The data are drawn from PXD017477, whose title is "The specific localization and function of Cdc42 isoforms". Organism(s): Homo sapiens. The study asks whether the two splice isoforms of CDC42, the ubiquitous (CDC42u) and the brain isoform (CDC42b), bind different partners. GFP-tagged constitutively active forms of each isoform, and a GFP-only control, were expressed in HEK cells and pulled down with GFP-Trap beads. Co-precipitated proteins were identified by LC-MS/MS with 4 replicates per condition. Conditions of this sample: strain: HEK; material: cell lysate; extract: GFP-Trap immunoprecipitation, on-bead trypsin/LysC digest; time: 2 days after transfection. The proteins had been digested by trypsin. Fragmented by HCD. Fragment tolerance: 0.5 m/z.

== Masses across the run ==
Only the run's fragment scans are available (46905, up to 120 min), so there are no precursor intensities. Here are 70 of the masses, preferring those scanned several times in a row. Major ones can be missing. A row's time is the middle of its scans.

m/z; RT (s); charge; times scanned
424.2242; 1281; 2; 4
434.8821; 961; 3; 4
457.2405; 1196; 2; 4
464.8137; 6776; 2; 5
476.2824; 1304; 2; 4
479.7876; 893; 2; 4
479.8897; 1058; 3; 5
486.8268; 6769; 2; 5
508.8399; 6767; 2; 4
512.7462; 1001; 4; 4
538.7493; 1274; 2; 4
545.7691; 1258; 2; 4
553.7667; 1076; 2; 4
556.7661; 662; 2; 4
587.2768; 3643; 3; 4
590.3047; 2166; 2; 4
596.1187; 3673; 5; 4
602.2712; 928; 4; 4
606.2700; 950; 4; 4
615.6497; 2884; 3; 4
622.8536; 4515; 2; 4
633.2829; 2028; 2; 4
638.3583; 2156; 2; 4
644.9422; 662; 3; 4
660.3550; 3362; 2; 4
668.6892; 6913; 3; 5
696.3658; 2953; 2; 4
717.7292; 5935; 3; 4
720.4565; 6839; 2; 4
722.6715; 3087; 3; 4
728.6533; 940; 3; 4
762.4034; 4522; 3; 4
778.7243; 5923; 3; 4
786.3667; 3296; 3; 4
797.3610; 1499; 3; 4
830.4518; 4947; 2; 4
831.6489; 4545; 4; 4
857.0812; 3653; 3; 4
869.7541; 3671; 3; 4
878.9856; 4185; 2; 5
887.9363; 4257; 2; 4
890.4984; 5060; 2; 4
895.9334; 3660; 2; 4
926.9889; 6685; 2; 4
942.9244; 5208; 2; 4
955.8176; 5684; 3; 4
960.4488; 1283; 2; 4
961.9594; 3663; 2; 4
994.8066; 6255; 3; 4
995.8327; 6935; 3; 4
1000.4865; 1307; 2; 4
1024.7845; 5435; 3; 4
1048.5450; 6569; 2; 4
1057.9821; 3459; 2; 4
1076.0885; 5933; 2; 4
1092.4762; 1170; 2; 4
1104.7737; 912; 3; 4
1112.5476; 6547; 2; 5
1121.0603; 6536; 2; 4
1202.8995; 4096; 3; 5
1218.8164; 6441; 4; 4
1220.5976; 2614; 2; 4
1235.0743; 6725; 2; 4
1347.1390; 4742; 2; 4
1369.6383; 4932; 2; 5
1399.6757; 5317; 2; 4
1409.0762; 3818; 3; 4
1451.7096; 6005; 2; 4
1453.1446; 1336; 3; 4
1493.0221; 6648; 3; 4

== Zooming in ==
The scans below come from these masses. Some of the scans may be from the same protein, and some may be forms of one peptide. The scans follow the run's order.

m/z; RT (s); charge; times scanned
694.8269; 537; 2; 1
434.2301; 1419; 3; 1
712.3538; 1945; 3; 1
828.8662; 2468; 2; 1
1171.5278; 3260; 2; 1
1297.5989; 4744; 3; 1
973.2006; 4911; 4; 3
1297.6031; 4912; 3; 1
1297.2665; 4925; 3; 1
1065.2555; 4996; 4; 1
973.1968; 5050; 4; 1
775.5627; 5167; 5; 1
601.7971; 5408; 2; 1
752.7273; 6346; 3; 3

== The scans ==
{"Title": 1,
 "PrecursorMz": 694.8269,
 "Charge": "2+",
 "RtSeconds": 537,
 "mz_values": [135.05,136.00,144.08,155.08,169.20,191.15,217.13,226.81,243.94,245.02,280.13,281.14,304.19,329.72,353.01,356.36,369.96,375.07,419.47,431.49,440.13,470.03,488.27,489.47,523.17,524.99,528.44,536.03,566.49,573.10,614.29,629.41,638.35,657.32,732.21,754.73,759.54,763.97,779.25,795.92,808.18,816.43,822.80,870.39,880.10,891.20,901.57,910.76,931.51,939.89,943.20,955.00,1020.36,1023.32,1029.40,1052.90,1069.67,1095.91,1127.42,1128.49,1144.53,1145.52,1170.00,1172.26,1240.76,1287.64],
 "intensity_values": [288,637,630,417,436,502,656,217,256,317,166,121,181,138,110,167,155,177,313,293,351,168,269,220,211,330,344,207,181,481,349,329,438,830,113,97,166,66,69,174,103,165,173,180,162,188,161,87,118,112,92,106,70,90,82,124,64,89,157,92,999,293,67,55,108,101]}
Marked peaks:
217.13 → a(2)
245.02 → b(2)
431.49 → y(3)
470.03 → b(4)-H2O
488.27 → b(4)
573.10 → y(9)^2
638.35 → y(10)^2
657.32 → y(5)
732.21 → b(6)
901.57 → y(7)
1069.67 → b(9)-NH3
1127.42 → y(9)-NH3
1128.49 → y(9)-NH3 iso1
1144.53 → y(9)
1145.52 → y(9) iso1
Match: IMNEEDPEKQR
ID confidence: 60%
Competing matches: other 40%
From: PAT complex subunit CCDC47 (CCDC47, Q96A33), if the peptide is right

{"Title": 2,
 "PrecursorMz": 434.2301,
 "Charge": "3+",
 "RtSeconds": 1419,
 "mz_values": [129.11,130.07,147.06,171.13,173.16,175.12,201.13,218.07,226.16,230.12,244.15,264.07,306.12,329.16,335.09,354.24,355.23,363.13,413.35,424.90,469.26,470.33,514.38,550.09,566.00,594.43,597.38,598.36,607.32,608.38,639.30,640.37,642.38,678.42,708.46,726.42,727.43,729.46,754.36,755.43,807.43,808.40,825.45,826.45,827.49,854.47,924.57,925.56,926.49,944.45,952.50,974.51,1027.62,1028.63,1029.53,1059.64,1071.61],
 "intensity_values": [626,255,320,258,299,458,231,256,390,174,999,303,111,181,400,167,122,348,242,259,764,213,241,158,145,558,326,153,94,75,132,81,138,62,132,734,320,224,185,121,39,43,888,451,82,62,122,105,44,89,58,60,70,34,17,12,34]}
Marked peaks:
129.11 → y(1)-H2O
147.06 → y(1)
171.13 → b(2)
226.16 → y(2)-H2O
244.15 → y(2)
354.24 → y(3)-H2O
413.35 → y(7)^2
469.26 → y(4)
470.33 → y(4) iso1
514.38 → y(9)^2
566.00 → y(10)^2
594.43 → y(11)^2
597.38 → y(5)
598.36 → y(5) iso1
726.42 → y(6)
727.43 → y(6) iso1
807.43 → y(7)-H2O
808.40 → y(7)-NH3
825.45 → y(7)
826.45 → y(7) iso1
924.57 → y(8)
1027.62 → y(9)
1028.63 → y(9) iso1
Match: LGCCVVEKPQPK
ID confidence: 90%
From: CDC42 small effector protein 1 (CDC42SE1, Q9NRR8)

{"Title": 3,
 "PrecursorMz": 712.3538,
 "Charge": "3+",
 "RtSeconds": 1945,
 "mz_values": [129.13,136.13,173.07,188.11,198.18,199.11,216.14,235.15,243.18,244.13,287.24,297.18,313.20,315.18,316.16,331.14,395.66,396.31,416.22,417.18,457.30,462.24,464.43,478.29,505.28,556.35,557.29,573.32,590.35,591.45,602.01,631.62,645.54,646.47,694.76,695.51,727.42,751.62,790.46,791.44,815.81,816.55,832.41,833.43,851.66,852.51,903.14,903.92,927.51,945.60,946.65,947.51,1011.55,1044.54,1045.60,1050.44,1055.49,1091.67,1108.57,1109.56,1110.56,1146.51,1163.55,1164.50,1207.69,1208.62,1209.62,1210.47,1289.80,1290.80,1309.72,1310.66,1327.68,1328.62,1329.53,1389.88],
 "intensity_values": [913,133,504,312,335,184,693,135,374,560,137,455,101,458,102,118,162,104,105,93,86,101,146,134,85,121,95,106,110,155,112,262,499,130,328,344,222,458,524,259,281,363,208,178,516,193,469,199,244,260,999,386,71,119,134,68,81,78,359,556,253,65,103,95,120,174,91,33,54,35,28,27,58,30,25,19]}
Marked peaks:
173.07 → b(2)
216.14 → a(3)
244.13 → b(3)
313.20 → b(4)-H2O
331.14 → b(4)
395.66 → y(7)^2
416.22 → b(5)-H2O
457.30 → y(4)
464.43 → y(8)^2
505.28 → b(6)
556.35 → y(5)
602.01 → y(10)^2
631.62 → y(17)^3
645.54 → y(11)^2
694.76 → y(12)^2
751.62 → y(13)^2
790.46 → y(7)
791.44 → y(7) iso1
815.81 → y(14)^2
851.66 → y(15)^2
903.14 → y(16)^2
927.51 → y(8)
946.65 → y(17)^2
1055.49 → y(9)
1208.62 → b(12)
1209.62 → b(12) iso1
1289.80 → y(11)
1290.80 → y(11) iso1
1327.68 → b(13)-H2O
Match: DGASCAELVSFKHPHVANPR
ID confidence: 90%
From: PCI domain-containing protein 2 (PCID2, Q5JVF3)

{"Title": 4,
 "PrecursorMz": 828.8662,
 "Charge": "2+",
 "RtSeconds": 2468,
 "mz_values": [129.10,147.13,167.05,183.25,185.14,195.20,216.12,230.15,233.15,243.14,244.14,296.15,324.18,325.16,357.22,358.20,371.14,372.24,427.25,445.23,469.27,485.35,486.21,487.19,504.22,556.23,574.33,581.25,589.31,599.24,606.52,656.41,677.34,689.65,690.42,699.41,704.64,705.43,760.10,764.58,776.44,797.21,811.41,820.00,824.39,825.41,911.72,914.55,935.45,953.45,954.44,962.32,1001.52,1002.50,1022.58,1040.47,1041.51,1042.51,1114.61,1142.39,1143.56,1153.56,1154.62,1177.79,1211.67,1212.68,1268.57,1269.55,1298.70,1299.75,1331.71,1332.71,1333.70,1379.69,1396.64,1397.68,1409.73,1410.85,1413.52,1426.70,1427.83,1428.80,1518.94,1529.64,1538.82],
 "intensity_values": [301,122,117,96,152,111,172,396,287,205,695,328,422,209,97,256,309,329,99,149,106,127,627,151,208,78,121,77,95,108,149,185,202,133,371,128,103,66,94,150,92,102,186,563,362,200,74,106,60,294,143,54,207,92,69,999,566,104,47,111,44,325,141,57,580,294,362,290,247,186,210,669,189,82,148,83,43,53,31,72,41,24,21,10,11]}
Marked peaks:
129.10 → y(1)-H2O
147.13 → y(1)
233.15 → a(2)
243.14 → b(2)-H2O
244.14 → y(2)
371.14 → b(3)-H2O
372.24 → y(3)
469.27 → y(4)-H2O
486.21 → b(4)-H2O
504.22 → b(4)
556.23 → y(5)-H2O
574.33 → y(5)
589.31 → a(5)
599.24 → b(5)-H2O
677.34 → y(6)
764.58 → y(13)^2
820.00 → precursor-H2O^2
824.39 → y(7)
825.41 → y(7) iso1
935.45 → y(8)-H2O
953.45 → y(8)
954.44 → y(8) iso1
962.32 → b(8)-H2O
1022.58 → y(9)-H2O
1040.47 → y(9)
1041.51 → y(9) iso1
1142.39 → a(10)
1153.56 → y(10)
1154.62 → y(10) iso1
1268.57 → y(11)
1269.55 → y(11) iso1
1379.69 → y(12)-NH3
1396.64 → y(12)
1397.68 → y(12) iso1
1413.52 → b(12)
Match: EMQDLSEFCSDKPK
ID confidence: 90%
From: PAT complex subunit CCDC47 (CCDC47, Q96A33)

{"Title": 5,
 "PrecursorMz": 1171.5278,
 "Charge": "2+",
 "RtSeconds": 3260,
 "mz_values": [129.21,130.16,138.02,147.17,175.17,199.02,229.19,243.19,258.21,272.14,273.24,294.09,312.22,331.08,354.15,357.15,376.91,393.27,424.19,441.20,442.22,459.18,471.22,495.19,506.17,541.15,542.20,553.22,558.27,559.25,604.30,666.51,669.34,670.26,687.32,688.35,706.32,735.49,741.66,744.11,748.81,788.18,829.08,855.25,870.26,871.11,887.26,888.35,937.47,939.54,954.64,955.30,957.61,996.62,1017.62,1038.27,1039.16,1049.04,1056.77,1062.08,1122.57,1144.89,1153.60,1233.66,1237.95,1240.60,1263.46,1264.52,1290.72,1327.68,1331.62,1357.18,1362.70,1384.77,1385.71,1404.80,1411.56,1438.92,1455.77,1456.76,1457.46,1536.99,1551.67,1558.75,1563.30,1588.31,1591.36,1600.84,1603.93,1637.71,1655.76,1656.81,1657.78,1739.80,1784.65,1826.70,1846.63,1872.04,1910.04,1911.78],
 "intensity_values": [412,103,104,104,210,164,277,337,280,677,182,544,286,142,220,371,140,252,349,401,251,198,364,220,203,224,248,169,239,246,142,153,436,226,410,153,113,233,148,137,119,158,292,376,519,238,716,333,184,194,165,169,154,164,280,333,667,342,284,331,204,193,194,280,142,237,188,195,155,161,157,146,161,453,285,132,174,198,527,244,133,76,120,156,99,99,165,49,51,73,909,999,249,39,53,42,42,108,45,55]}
Marked peaks:
129.21 → y(1)-H2O
147.17 → y(1)
229.19 → b(2)
294.09 → y(2)
357.15 → b(3)
393.27 → y(3)
471.22 → b(4)
541.15 → b(5)-NH3
558.27 → b(5)
604.30 → y(5)-H2O
669.34 → b(6)-H2O
687.32 → b(6)
688.35 → b(6) iso1
735.49 → y(6)
870.26 → b(8)-NH3
871.11 → b(8)-NH3 iso1
887.26 → b(8)
888.35 → b(8) iso1
937.47 → y(8)
1153.60 → y(10)
1240.60 → y(11)
1327.68 → y(12)
1384.77 → y(13)
1385.71 → y(13) iso1
1455.77 → y(14)
1456.76 → y(14) iso1
1558.75 → y(15)
1637.71 → y(16)-H2O
1655.76 → y(16)
1656.81 → y(16) iso1
1784.65 → y(17)
1872.04 → y(18)
Match: VEQNSEPCAGSSSESDLQTVFK
ID confidence: 90%
From: Putative E3 ubiquitin-protein ligase UBR7 (UBR7, Q8N806)

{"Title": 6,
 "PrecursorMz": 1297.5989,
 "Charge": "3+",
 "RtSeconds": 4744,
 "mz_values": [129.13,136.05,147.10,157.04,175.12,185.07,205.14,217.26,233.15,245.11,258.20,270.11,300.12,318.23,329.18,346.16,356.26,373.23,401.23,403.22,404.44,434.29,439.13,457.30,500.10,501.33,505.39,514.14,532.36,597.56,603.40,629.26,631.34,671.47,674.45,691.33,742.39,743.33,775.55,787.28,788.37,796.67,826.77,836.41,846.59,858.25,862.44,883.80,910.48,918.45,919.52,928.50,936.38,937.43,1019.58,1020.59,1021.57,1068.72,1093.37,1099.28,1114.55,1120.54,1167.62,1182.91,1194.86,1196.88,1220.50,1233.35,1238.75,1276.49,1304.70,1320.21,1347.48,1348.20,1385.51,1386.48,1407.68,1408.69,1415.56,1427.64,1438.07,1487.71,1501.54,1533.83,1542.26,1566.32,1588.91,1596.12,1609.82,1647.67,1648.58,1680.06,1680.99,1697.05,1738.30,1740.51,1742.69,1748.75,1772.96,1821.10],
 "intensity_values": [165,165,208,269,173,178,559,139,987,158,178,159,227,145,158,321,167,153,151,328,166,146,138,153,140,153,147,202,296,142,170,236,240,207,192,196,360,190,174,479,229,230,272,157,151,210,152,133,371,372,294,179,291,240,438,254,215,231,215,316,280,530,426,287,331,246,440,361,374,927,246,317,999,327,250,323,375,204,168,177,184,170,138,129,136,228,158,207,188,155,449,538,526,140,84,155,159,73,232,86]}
Marked peaks:
175.12 → y(1)
205.14 → a(2)
233.15 → b(2)
318.23 → a(3)
346.16 → b(3)
403.22 → b(4)
434.29 → y(3)
532.36 → b(5)
629.26 → b(6) or b(11)^2
691.33 → y(5)
742.39 → b(7)-H2O
743.33 → b(7)-H2O iso1
918.45 → y(8)
1019.58 → y(9)
1020.59 → y(9) iso1
1120.54 → b(10) or b(21)^2
1407.68 → y(13)
1408.69 → y(13) iso1
1680.06 → y(32)^2
1772.96 → y(34)^2
Match: TMIGEPMNFVHLTHIGSGEMGAGDGLAM(ox)TGAVQEQMR picked at isotope +1
ID confidence: 85%
Competing matches: other 15%
From: CDC42 small effector protein 1 (CDC42SE1, Q9NRR8)

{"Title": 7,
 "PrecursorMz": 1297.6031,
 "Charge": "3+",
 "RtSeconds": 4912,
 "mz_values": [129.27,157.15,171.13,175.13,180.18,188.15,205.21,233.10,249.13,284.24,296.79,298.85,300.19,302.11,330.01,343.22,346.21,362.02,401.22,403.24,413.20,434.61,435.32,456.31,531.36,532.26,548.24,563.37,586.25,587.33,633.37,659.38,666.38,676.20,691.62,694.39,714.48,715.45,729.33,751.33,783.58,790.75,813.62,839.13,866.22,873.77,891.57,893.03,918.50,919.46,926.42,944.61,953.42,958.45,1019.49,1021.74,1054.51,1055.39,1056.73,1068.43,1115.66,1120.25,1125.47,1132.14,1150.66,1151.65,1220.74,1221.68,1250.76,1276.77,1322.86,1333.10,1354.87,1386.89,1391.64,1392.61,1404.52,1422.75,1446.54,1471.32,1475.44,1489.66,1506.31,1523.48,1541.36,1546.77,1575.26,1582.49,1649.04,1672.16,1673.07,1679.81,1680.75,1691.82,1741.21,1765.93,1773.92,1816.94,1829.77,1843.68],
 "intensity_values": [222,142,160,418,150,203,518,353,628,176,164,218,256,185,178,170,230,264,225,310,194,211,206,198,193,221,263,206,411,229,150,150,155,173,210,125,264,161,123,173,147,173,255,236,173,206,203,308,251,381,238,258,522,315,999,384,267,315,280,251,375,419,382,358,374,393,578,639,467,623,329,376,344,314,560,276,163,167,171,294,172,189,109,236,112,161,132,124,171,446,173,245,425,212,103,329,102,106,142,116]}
Marked peaks:
157.15 → y(1)-H2O
175.13 → y(1)
205.21 → a(2)
233.10 → b(2)
346.21 → b(3)
403.24 → b(4)
532.26 → b(5)
563.37 → y(4)
918.50 → y(8)
1019.49 → y(9)
1056.73 → y(21)^2
1150.66 → y(10)
1221.68 → y(11)
1391.64 → y(13)
1392.61 → y(13) iso1
1489.66 → y(14)-NH3
1506.31 → b(30)-H2O^2
1546.77 → y(15)-NH3
1679.81 → y(32)^2
1691.82 → y(17)
1829.77 → y(35)^2
Match: TMIGEPMNFVHLTHIGSGEM(ox)GAGDGLAMTGAVQEQMR picked at isotope +1
ID confidence: 90%
Competing matches: TMIGEPM(ox)NFVHLTHIGSGEMGAGDGLAMTGAVQEQMR picked at isotope +1 5%
From: CDC42 small effector protein 1 (CDC42SE1, Q9NRR8)

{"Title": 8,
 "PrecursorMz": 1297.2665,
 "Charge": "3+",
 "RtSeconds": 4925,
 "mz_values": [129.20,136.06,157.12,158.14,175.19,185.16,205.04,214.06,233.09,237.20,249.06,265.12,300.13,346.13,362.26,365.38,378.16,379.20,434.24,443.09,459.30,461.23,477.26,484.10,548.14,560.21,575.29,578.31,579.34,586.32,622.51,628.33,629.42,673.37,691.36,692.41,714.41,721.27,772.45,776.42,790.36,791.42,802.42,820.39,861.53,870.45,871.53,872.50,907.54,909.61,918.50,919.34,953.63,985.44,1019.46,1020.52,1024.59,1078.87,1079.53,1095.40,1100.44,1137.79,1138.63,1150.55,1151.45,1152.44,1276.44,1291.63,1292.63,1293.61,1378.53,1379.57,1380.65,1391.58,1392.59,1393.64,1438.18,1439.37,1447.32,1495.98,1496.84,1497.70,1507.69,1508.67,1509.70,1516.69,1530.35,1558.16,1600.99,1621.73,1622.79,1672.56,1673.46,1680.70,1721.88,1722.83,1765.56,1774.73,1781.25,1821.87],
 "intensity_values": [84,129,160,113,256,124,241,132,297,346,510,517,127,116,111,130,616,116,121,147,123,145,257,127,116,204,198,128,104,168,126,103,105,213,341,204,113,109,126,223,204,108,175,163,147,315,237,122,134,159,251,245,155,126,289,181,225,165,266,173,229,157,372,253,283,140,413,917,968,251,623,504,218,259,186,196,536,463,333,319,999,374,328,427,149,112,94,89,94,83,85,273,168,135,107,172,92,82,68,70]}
Marked peaks:
157.12 → y(1)-H2O
175.19 → y(1)
249.06 → b(2)
346.13 → y(5)^2
362.26 → b(3)
434.24 → y(3)
548.14 → b(5)
673.37 → y(5)-H2O
691.36 → y(5)
772.45 → y(6)-H2O
776.42 → b(7) or b(22)^3
790.36 → y(6)
791.42 → y(6) iso1
861.53 → y(7)
918.50 → y(8)
1019.46 → y(9)
1020.52 → y(9) iso1
1100.44 → b(20)^2
1150.55 → y(10)
1291.63 → precursor-H2O^3
1391.58 → y(13)
1392.59 → y(13) iso1
1558.16 → y(30)^2
Match: TM(ox)IGEPMNFVHLTHIGSGEMGAGDGLAMTGAVQEQMR
ID confidence: 80%
Competing matches: TMIGEPM(ox)NFVHLTHIGSGEMGAGDGLAMTGAVQEQMR 5%; other 15%
From: CDC42 small effector protein 1 (CDC42SE1, Q9NRR8)

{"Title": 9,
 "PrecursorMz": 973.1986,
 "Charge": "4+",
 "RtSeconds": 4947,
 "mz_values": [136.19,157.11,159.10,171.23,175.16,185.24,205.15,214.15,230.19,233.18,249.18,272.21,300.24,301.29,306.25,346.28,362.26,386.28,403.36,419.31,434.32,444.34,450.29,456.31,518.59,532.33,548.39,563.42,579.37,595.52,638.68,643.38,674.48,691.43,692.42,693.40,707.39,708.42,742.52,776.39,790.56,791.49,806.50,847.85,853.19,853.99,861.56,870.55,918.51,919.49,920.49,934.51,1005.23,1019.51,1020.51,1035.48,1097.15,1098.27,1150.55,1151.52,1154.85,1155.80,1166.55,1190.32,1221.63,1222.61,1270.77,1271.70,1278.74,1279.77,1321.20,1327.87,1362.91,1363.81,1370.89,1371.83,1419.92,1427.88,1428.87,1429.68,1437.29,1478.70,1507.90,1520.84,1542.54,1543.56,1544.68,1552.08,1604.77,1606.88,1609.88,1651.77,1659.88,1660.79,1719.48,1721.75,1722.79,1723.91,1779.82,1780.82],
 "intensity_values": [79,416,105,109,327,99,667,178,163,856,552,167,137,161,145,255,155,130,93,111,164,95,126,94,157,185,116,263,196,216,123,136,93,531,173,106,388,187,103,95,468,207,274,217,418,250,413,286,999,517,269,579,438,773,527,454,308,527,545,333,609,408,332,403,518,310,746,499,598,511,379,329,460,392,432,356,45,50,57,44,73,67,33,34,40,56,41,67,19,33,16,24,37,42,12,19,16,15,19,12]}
Marked peaks:
157.11 → y(1)-H2O
175.16 → y(1)
205.15 → a(2)
233.18 → b(2)
306.25 → y(2)
346.28 → b(3)
386.28 → b(4)-NH3
403.36 → b(4)
434.32 → y(3)
532.33 → b(5)
563.42 → y(4)
691.43 → y(5)
692.42 → y(5) iso1
776.39 → b(7)
790.56 → y(6)
791.49 → y(6) iso1
861.56 → y(7)
918.51 → y(8)
919.49 → y(8) iso1
1005.23 → y(20)^2
1019.51 → y(9)
1020.51 → y(9) iso1
1150.55 → y(10)
1151.52 → y(10) iso1
1221.63 → y(11)
1222.61 → y(11) iso1
1278.74 → b(25)^2
1370.89 → b(27)^2
1606.88 → b(14)-H2O
Match: TMIGEPM(ox)NFVHLTHIGSGEMGAGDGLAMTGAVQEQMR
ID confidence: 55%
Competing matches: TM(ox)IGEPMNFVHLTHIGSGEMGAGDGLAMTGAVQEQMR 30%; TMIGEPMNFVHLTHIGSGEM(ox)GAGDGLAMTGAVQEQMR 15%
From: CDC42 small effector protein 1 (CDC42SE1, Q9NRR8)

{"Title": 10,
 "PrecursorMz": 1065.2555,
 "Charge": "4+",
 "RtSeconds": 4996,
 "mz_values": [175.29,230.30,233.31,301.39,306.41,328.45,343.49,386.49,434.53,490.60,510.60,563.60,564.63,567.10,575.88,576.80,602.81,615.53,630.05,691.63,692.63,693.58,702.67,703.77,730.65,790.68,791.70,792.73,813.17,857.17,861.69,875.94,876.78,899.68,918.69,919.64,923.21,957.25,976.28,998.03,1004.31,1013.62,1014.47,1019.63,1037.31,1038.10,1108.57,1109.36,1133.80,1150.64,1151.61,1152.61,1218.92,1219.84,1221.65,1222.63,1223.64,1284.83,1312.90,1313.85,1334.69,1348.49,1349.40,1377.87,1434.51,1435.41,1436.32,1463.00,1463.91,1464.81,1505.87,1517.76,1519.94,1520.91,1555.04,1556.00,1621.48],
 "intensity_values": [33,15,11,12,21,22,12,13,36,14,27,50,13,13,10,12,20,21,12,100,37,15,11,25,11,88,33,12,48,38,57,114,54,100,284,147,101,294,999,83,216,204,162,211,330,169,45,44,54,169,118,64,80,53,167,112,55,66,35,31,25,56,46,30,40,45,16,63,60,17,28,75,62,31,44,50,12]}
Marked peaks:
175.29 → y(1)
306.41 → y(2)
510.60 → y(9)^2
691.63 → y(5)
692.63 → y(5) iso1
790.68 → y(6)
791.70 → y(6) iso1
861.69 → y(7)
918.69 → y(8)
919.64 → y(8) iso1
1013.62 → b(9)
1014.47 → b(9) iso1
1019.63 → y(9)
1037.31 → b(30)^3
1133.80 → y(23)^2
1150.64 → y(10)
1151.61 → y(10) iso1
1218.92 → b(22)^2
1221.65 → y(11)
1222.63 → y(11) iso1
1312.90 → b(24)^2
1334.69 → y(12)
1348.49 → b(25)^2
1434.51 → b(27)^2
1463.00 → b(28)^2
1555.04 → b(30)^2
Match: IDRTMIGEPMNFVHLTHIGSGEMGAGDGLAMTGAVQEQMR
ID confidence: 99%
From: CDC42 small effector protein 1 (CDC42SE1, Q9NRR8)

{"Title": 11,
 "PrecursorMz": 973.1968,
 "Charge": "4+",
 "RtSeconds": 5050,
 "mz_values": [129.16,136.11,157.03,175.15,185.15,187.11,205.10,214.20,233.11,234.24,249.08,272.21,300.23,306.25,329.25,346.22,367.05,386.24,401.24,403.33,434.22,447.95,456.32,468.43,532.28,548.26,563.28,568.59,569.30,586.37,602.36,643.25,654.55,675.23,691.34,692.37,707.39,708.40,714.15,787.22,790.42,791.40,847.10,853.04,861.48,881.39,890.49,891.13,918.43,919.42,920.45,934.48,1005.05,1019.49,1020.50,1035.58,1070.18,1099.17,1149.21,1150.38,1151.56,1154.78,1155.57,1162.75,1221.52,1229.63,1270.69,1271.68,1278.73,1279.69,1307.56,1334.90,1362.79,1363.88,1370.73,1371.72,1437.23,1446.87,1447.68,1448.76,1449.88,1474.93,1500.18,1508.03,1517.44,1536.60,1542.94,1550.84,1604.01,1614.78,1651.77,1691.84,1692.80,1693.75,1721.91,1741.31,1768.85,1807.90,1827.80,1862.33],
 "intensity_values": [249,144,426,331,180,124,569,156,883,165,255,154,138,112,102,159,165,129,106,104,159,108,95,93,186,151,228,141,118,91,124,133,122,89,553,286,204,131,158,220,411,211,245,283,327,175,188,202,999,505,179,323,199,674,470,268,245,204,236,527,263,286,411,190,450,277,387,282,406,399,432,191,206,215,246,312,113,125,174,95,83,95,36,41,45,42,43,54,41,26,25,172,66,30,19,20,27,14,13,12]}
Against scan 10, the neutral mass is about 368.23 Da lighter. Shared peaks include scan 10's y(2), y(5), y(6), y(7), y(8), y(9), y(10) and y(11). Moved by the same mass, divided by the ion's charge: scan 10's b(28)^2 to 1278.73 (b(25)^2 here), b(30)^2 to 1370.73 (b(27)^2 here).
Marked peaks:
157.03 → y(1)-H2O
175.15 → y(1)
205.10 → a(2)
233.11 → b(2)
306.25 → y(2)
346.22 → b(3)
403.33 → b(4)
434.22 → y(3)
532.28 → b(5)
563.28 → y(4)
691.34 → y(5)
692.37 → y(5) iso1
790.42 → y(6)
791.40 → y(6) iso1
853.04 → b(25)^3
861.48 → y(7)
890.49 → b(8) or b(26)^3
918.43 → y(8)
919.42 → y(8) iso1
1005.05 → y(20)^2
1019.49 → y(9)
1020.50 → y(9) iso1
1150.38 → y(10)
1151.56 → y(10) iso1
1221.52 → y(11)
1278.73 → b(25)^2
1370.73 → b(27)^2
1550.84 → b(31)^2
1691.84 → y(17)
1692.80 → y(17) iso1
Match: TMIGEPM(ox)NFVHLTHIGSGEMGAGDGLAMTGAVQEQMR
ID confidence: 90%
Competing matches: TMIGEPMNFVHLTHIGSGEM(ox)GAGDGLAMTGAVQEQMR 5%
From: CDC42 small effector protein 1 (CDC42SE1, Q9NRR8)

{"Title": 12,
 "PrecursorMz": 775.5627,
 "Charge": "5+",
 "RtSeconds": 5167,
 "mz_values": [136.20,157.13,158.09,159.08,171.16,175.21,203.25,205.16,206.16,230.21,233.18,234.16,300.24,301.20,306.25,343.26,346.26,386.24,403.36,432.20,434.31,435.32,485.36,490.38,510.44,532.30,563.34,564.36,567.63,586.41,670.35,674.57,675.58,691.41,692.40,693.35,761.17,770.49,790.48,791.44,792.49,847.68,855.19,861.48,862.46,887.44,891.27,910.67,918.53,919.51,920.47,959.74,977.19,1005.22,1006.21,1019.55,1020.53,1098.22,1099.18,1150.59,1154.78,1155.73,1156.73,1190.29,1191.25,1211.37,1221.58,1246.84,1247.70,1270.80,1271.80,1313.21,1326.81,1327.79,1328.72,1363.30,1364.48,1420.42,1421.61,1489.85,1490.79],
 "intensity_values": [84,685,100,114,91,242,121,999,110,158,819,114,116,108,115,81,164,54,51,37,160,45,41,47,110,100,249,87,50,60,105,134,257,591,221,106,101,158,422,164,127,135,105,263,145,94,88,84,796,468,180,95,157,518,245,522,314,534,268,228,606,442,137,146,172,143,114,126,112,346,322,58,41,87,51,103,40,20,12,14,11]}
Against scan 11, the neutral mass is about 15.98 Da lighter. Shared peaks include scan 11's y(5), y(6), y(7), y(8), y(9), y(10), y(11) and y(20)^2. Shifted by that mass, divided by the ion's charge: that scan's b(25)^2 to 1270.80, b(25)^3 to 847.68.
Marked peaks:
157.13 → y(1)-H2O
175.21 → y(1)
205.16 → a(2)
233.18 → b(2)
306.25 → y(2)
346.26 → b(3)
386.24 → b(4)-NH3
403.36 → b(4)
434.31 → y(3)
435.32 → y(3) iso1
510.44 → y(9)^2
532.30 → b(5)
563.34 → y(4)
564.36 → y(4) iso1
691.41 → y(5)
692.40 → y(5) iso1
790.48 → y(6)
791.44 → y(6) iso1
847.68 → b(25)^3
861.48 → y(7)
862.46 → y(7) iso1
918.53 → y(8)
919.51 → y(8) iso1
1005.22 → y(20)^2
1019.55 → y(9)
1020.53 → y(9) iso1
1150.59 → y(10)
1190.29 → b(35)^3
1221.58 → y(11)
1270.80 → b(25)^2
Match: TMIGEPMNFVHLTHIGSGEMGAGDGLAMTGAVQEQMR
ID confidence: 99%
From: CDC42 small effector protein 1 (CDC42SE1, Q9NRR8)

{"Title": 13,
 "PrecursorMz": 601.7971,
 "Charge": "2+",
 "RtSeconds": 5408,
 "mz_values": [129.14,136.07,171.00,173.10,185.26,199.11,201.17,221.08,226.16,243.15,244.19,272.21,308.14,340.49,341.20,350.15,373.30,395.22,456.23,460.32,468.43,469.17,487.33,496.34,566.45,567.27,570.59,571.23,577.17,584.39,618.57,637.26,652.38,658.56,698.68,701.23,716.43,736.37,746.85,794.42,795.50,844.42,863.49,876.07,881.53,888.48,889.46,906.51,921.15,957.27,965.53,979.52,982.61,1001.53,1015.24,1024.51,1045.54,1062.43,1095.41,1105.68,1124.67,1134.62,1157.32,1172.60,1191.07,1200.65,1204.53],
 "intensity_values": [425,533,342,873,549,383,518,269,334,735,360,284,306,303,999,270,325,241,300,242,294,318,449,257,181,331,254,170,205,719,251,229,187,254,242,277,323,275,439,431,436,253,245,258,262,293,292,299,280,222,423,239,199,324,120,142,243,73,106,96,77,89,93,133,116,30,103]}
Marked peaks:
221.08 → y(2)
226.16 → b(2)-NH3
243.15 → b(2)
487.33 → b(4)
584.39 → b(5)
716.43 → y(7)
794.42 → b(7)
863.49 → y(8)
881.53 → b(8)
965.53 → b(9)-NH3
982.61 → b(9)
Match: QNPFPPLSTVC
ID confidence: 90%
From: PCI domain-containing protein 2 (PCID2, Q5JVF3)

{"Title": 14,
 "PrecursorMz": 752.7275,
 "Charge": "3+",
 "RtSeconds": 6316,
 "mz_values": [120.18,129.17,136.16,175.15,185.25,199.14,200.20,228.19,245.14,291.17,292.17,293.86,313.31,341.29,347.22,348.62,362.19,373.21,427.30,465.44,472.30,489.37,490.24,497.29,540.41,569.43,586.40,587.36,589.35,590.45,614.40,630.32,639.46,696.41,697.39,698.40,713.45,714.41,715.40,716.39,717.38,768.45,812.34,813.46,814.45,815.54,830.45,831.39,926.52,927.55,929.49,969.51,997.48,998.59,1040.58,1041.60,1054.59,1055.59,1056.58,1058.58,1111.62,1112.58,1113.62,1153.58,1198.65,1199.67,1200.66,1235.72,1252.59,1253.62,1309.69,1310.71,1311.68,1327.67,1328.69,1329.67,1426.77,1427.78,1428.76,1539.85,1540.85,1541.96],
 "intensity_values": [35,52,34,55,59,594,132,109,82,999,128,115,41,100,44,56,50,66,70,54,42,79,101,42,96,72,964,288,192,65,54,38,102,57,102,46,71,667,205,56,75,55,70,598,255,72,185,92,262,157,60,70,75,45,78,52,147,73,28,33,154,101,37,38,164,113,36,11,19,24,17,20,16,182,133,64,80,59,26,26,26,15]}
Marked peaks: none
Match: unassigned

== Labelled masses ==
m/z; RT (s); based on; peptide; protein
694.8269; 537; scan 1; IMNEEDPEKQR (uncertain); CCDC47, if the peptide is right
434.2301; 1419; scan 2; LGCCVVEKPQPK; CDC42SE1
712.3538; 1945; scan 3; DGASCAELVSFKHPHVANPR; PCID2
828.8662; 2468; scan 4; EMQDLSEFCSDKPK; CCDC47
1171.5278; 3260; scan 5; VEQNSEPCAGSSSESDLQTVFK; UBR7
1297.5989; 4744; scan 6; TMIGEPMNFVHLTHIGSGEMGAGDGLAM(ox)TGAVQEQMR picked at isotope +1; CDC42SE1
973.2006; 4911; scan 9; TMIGEPM(ox)NFVHLTHIGSGEMGAGDGLAMTGAVQEQMR (site uncertain); CDC42SE1
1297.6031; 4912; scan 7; TMIGEPMNFVHLTHIGSGEM(ox)GAGDGLAMTGAVQEQMR picked at isotope +1 (site uncertain); CDC42SE1
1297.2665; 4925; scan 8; TM(ox)IGEPMNFVHLTHIGSGEMGAGDGLAMTGAVQEQMR (site uncertain); CDC42SE1
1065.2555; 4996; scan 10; IDRTMIGEPMNFVHLTHIGSGEMGAGDGLAMTGAVQEQMR; CDC42SE1
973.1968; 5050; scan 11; TMIGEPM(ox)NFVHLTHIGSGEMGAGDGLAMTGAVQEQMR (site uncertain); CDC42SE1
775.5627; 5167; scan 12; TMIGEPMNFVHLTHIGSGEMGAGDGLAMTGAVQEQMR; CDC42SE1
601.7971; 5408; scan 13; QNPFPPLSTVC; PCID2
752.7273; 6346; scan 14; no label; -

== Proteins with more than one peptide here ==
- Scans 2, 6, 7, 8, 9, 10, 11 and 12: 3 peptides of CDC42 small effector protein 1 (CDC42SE1, Q9NRR8). These scans cover residues 8-19 and 25-64 of its 79 residues.
- Scans 3 and 13: 2 peptides of PCI domain-containing protein 2 (PCID2, Q5JVF3). These scans cover residues 21-40 and 389-399 of its 399 residues.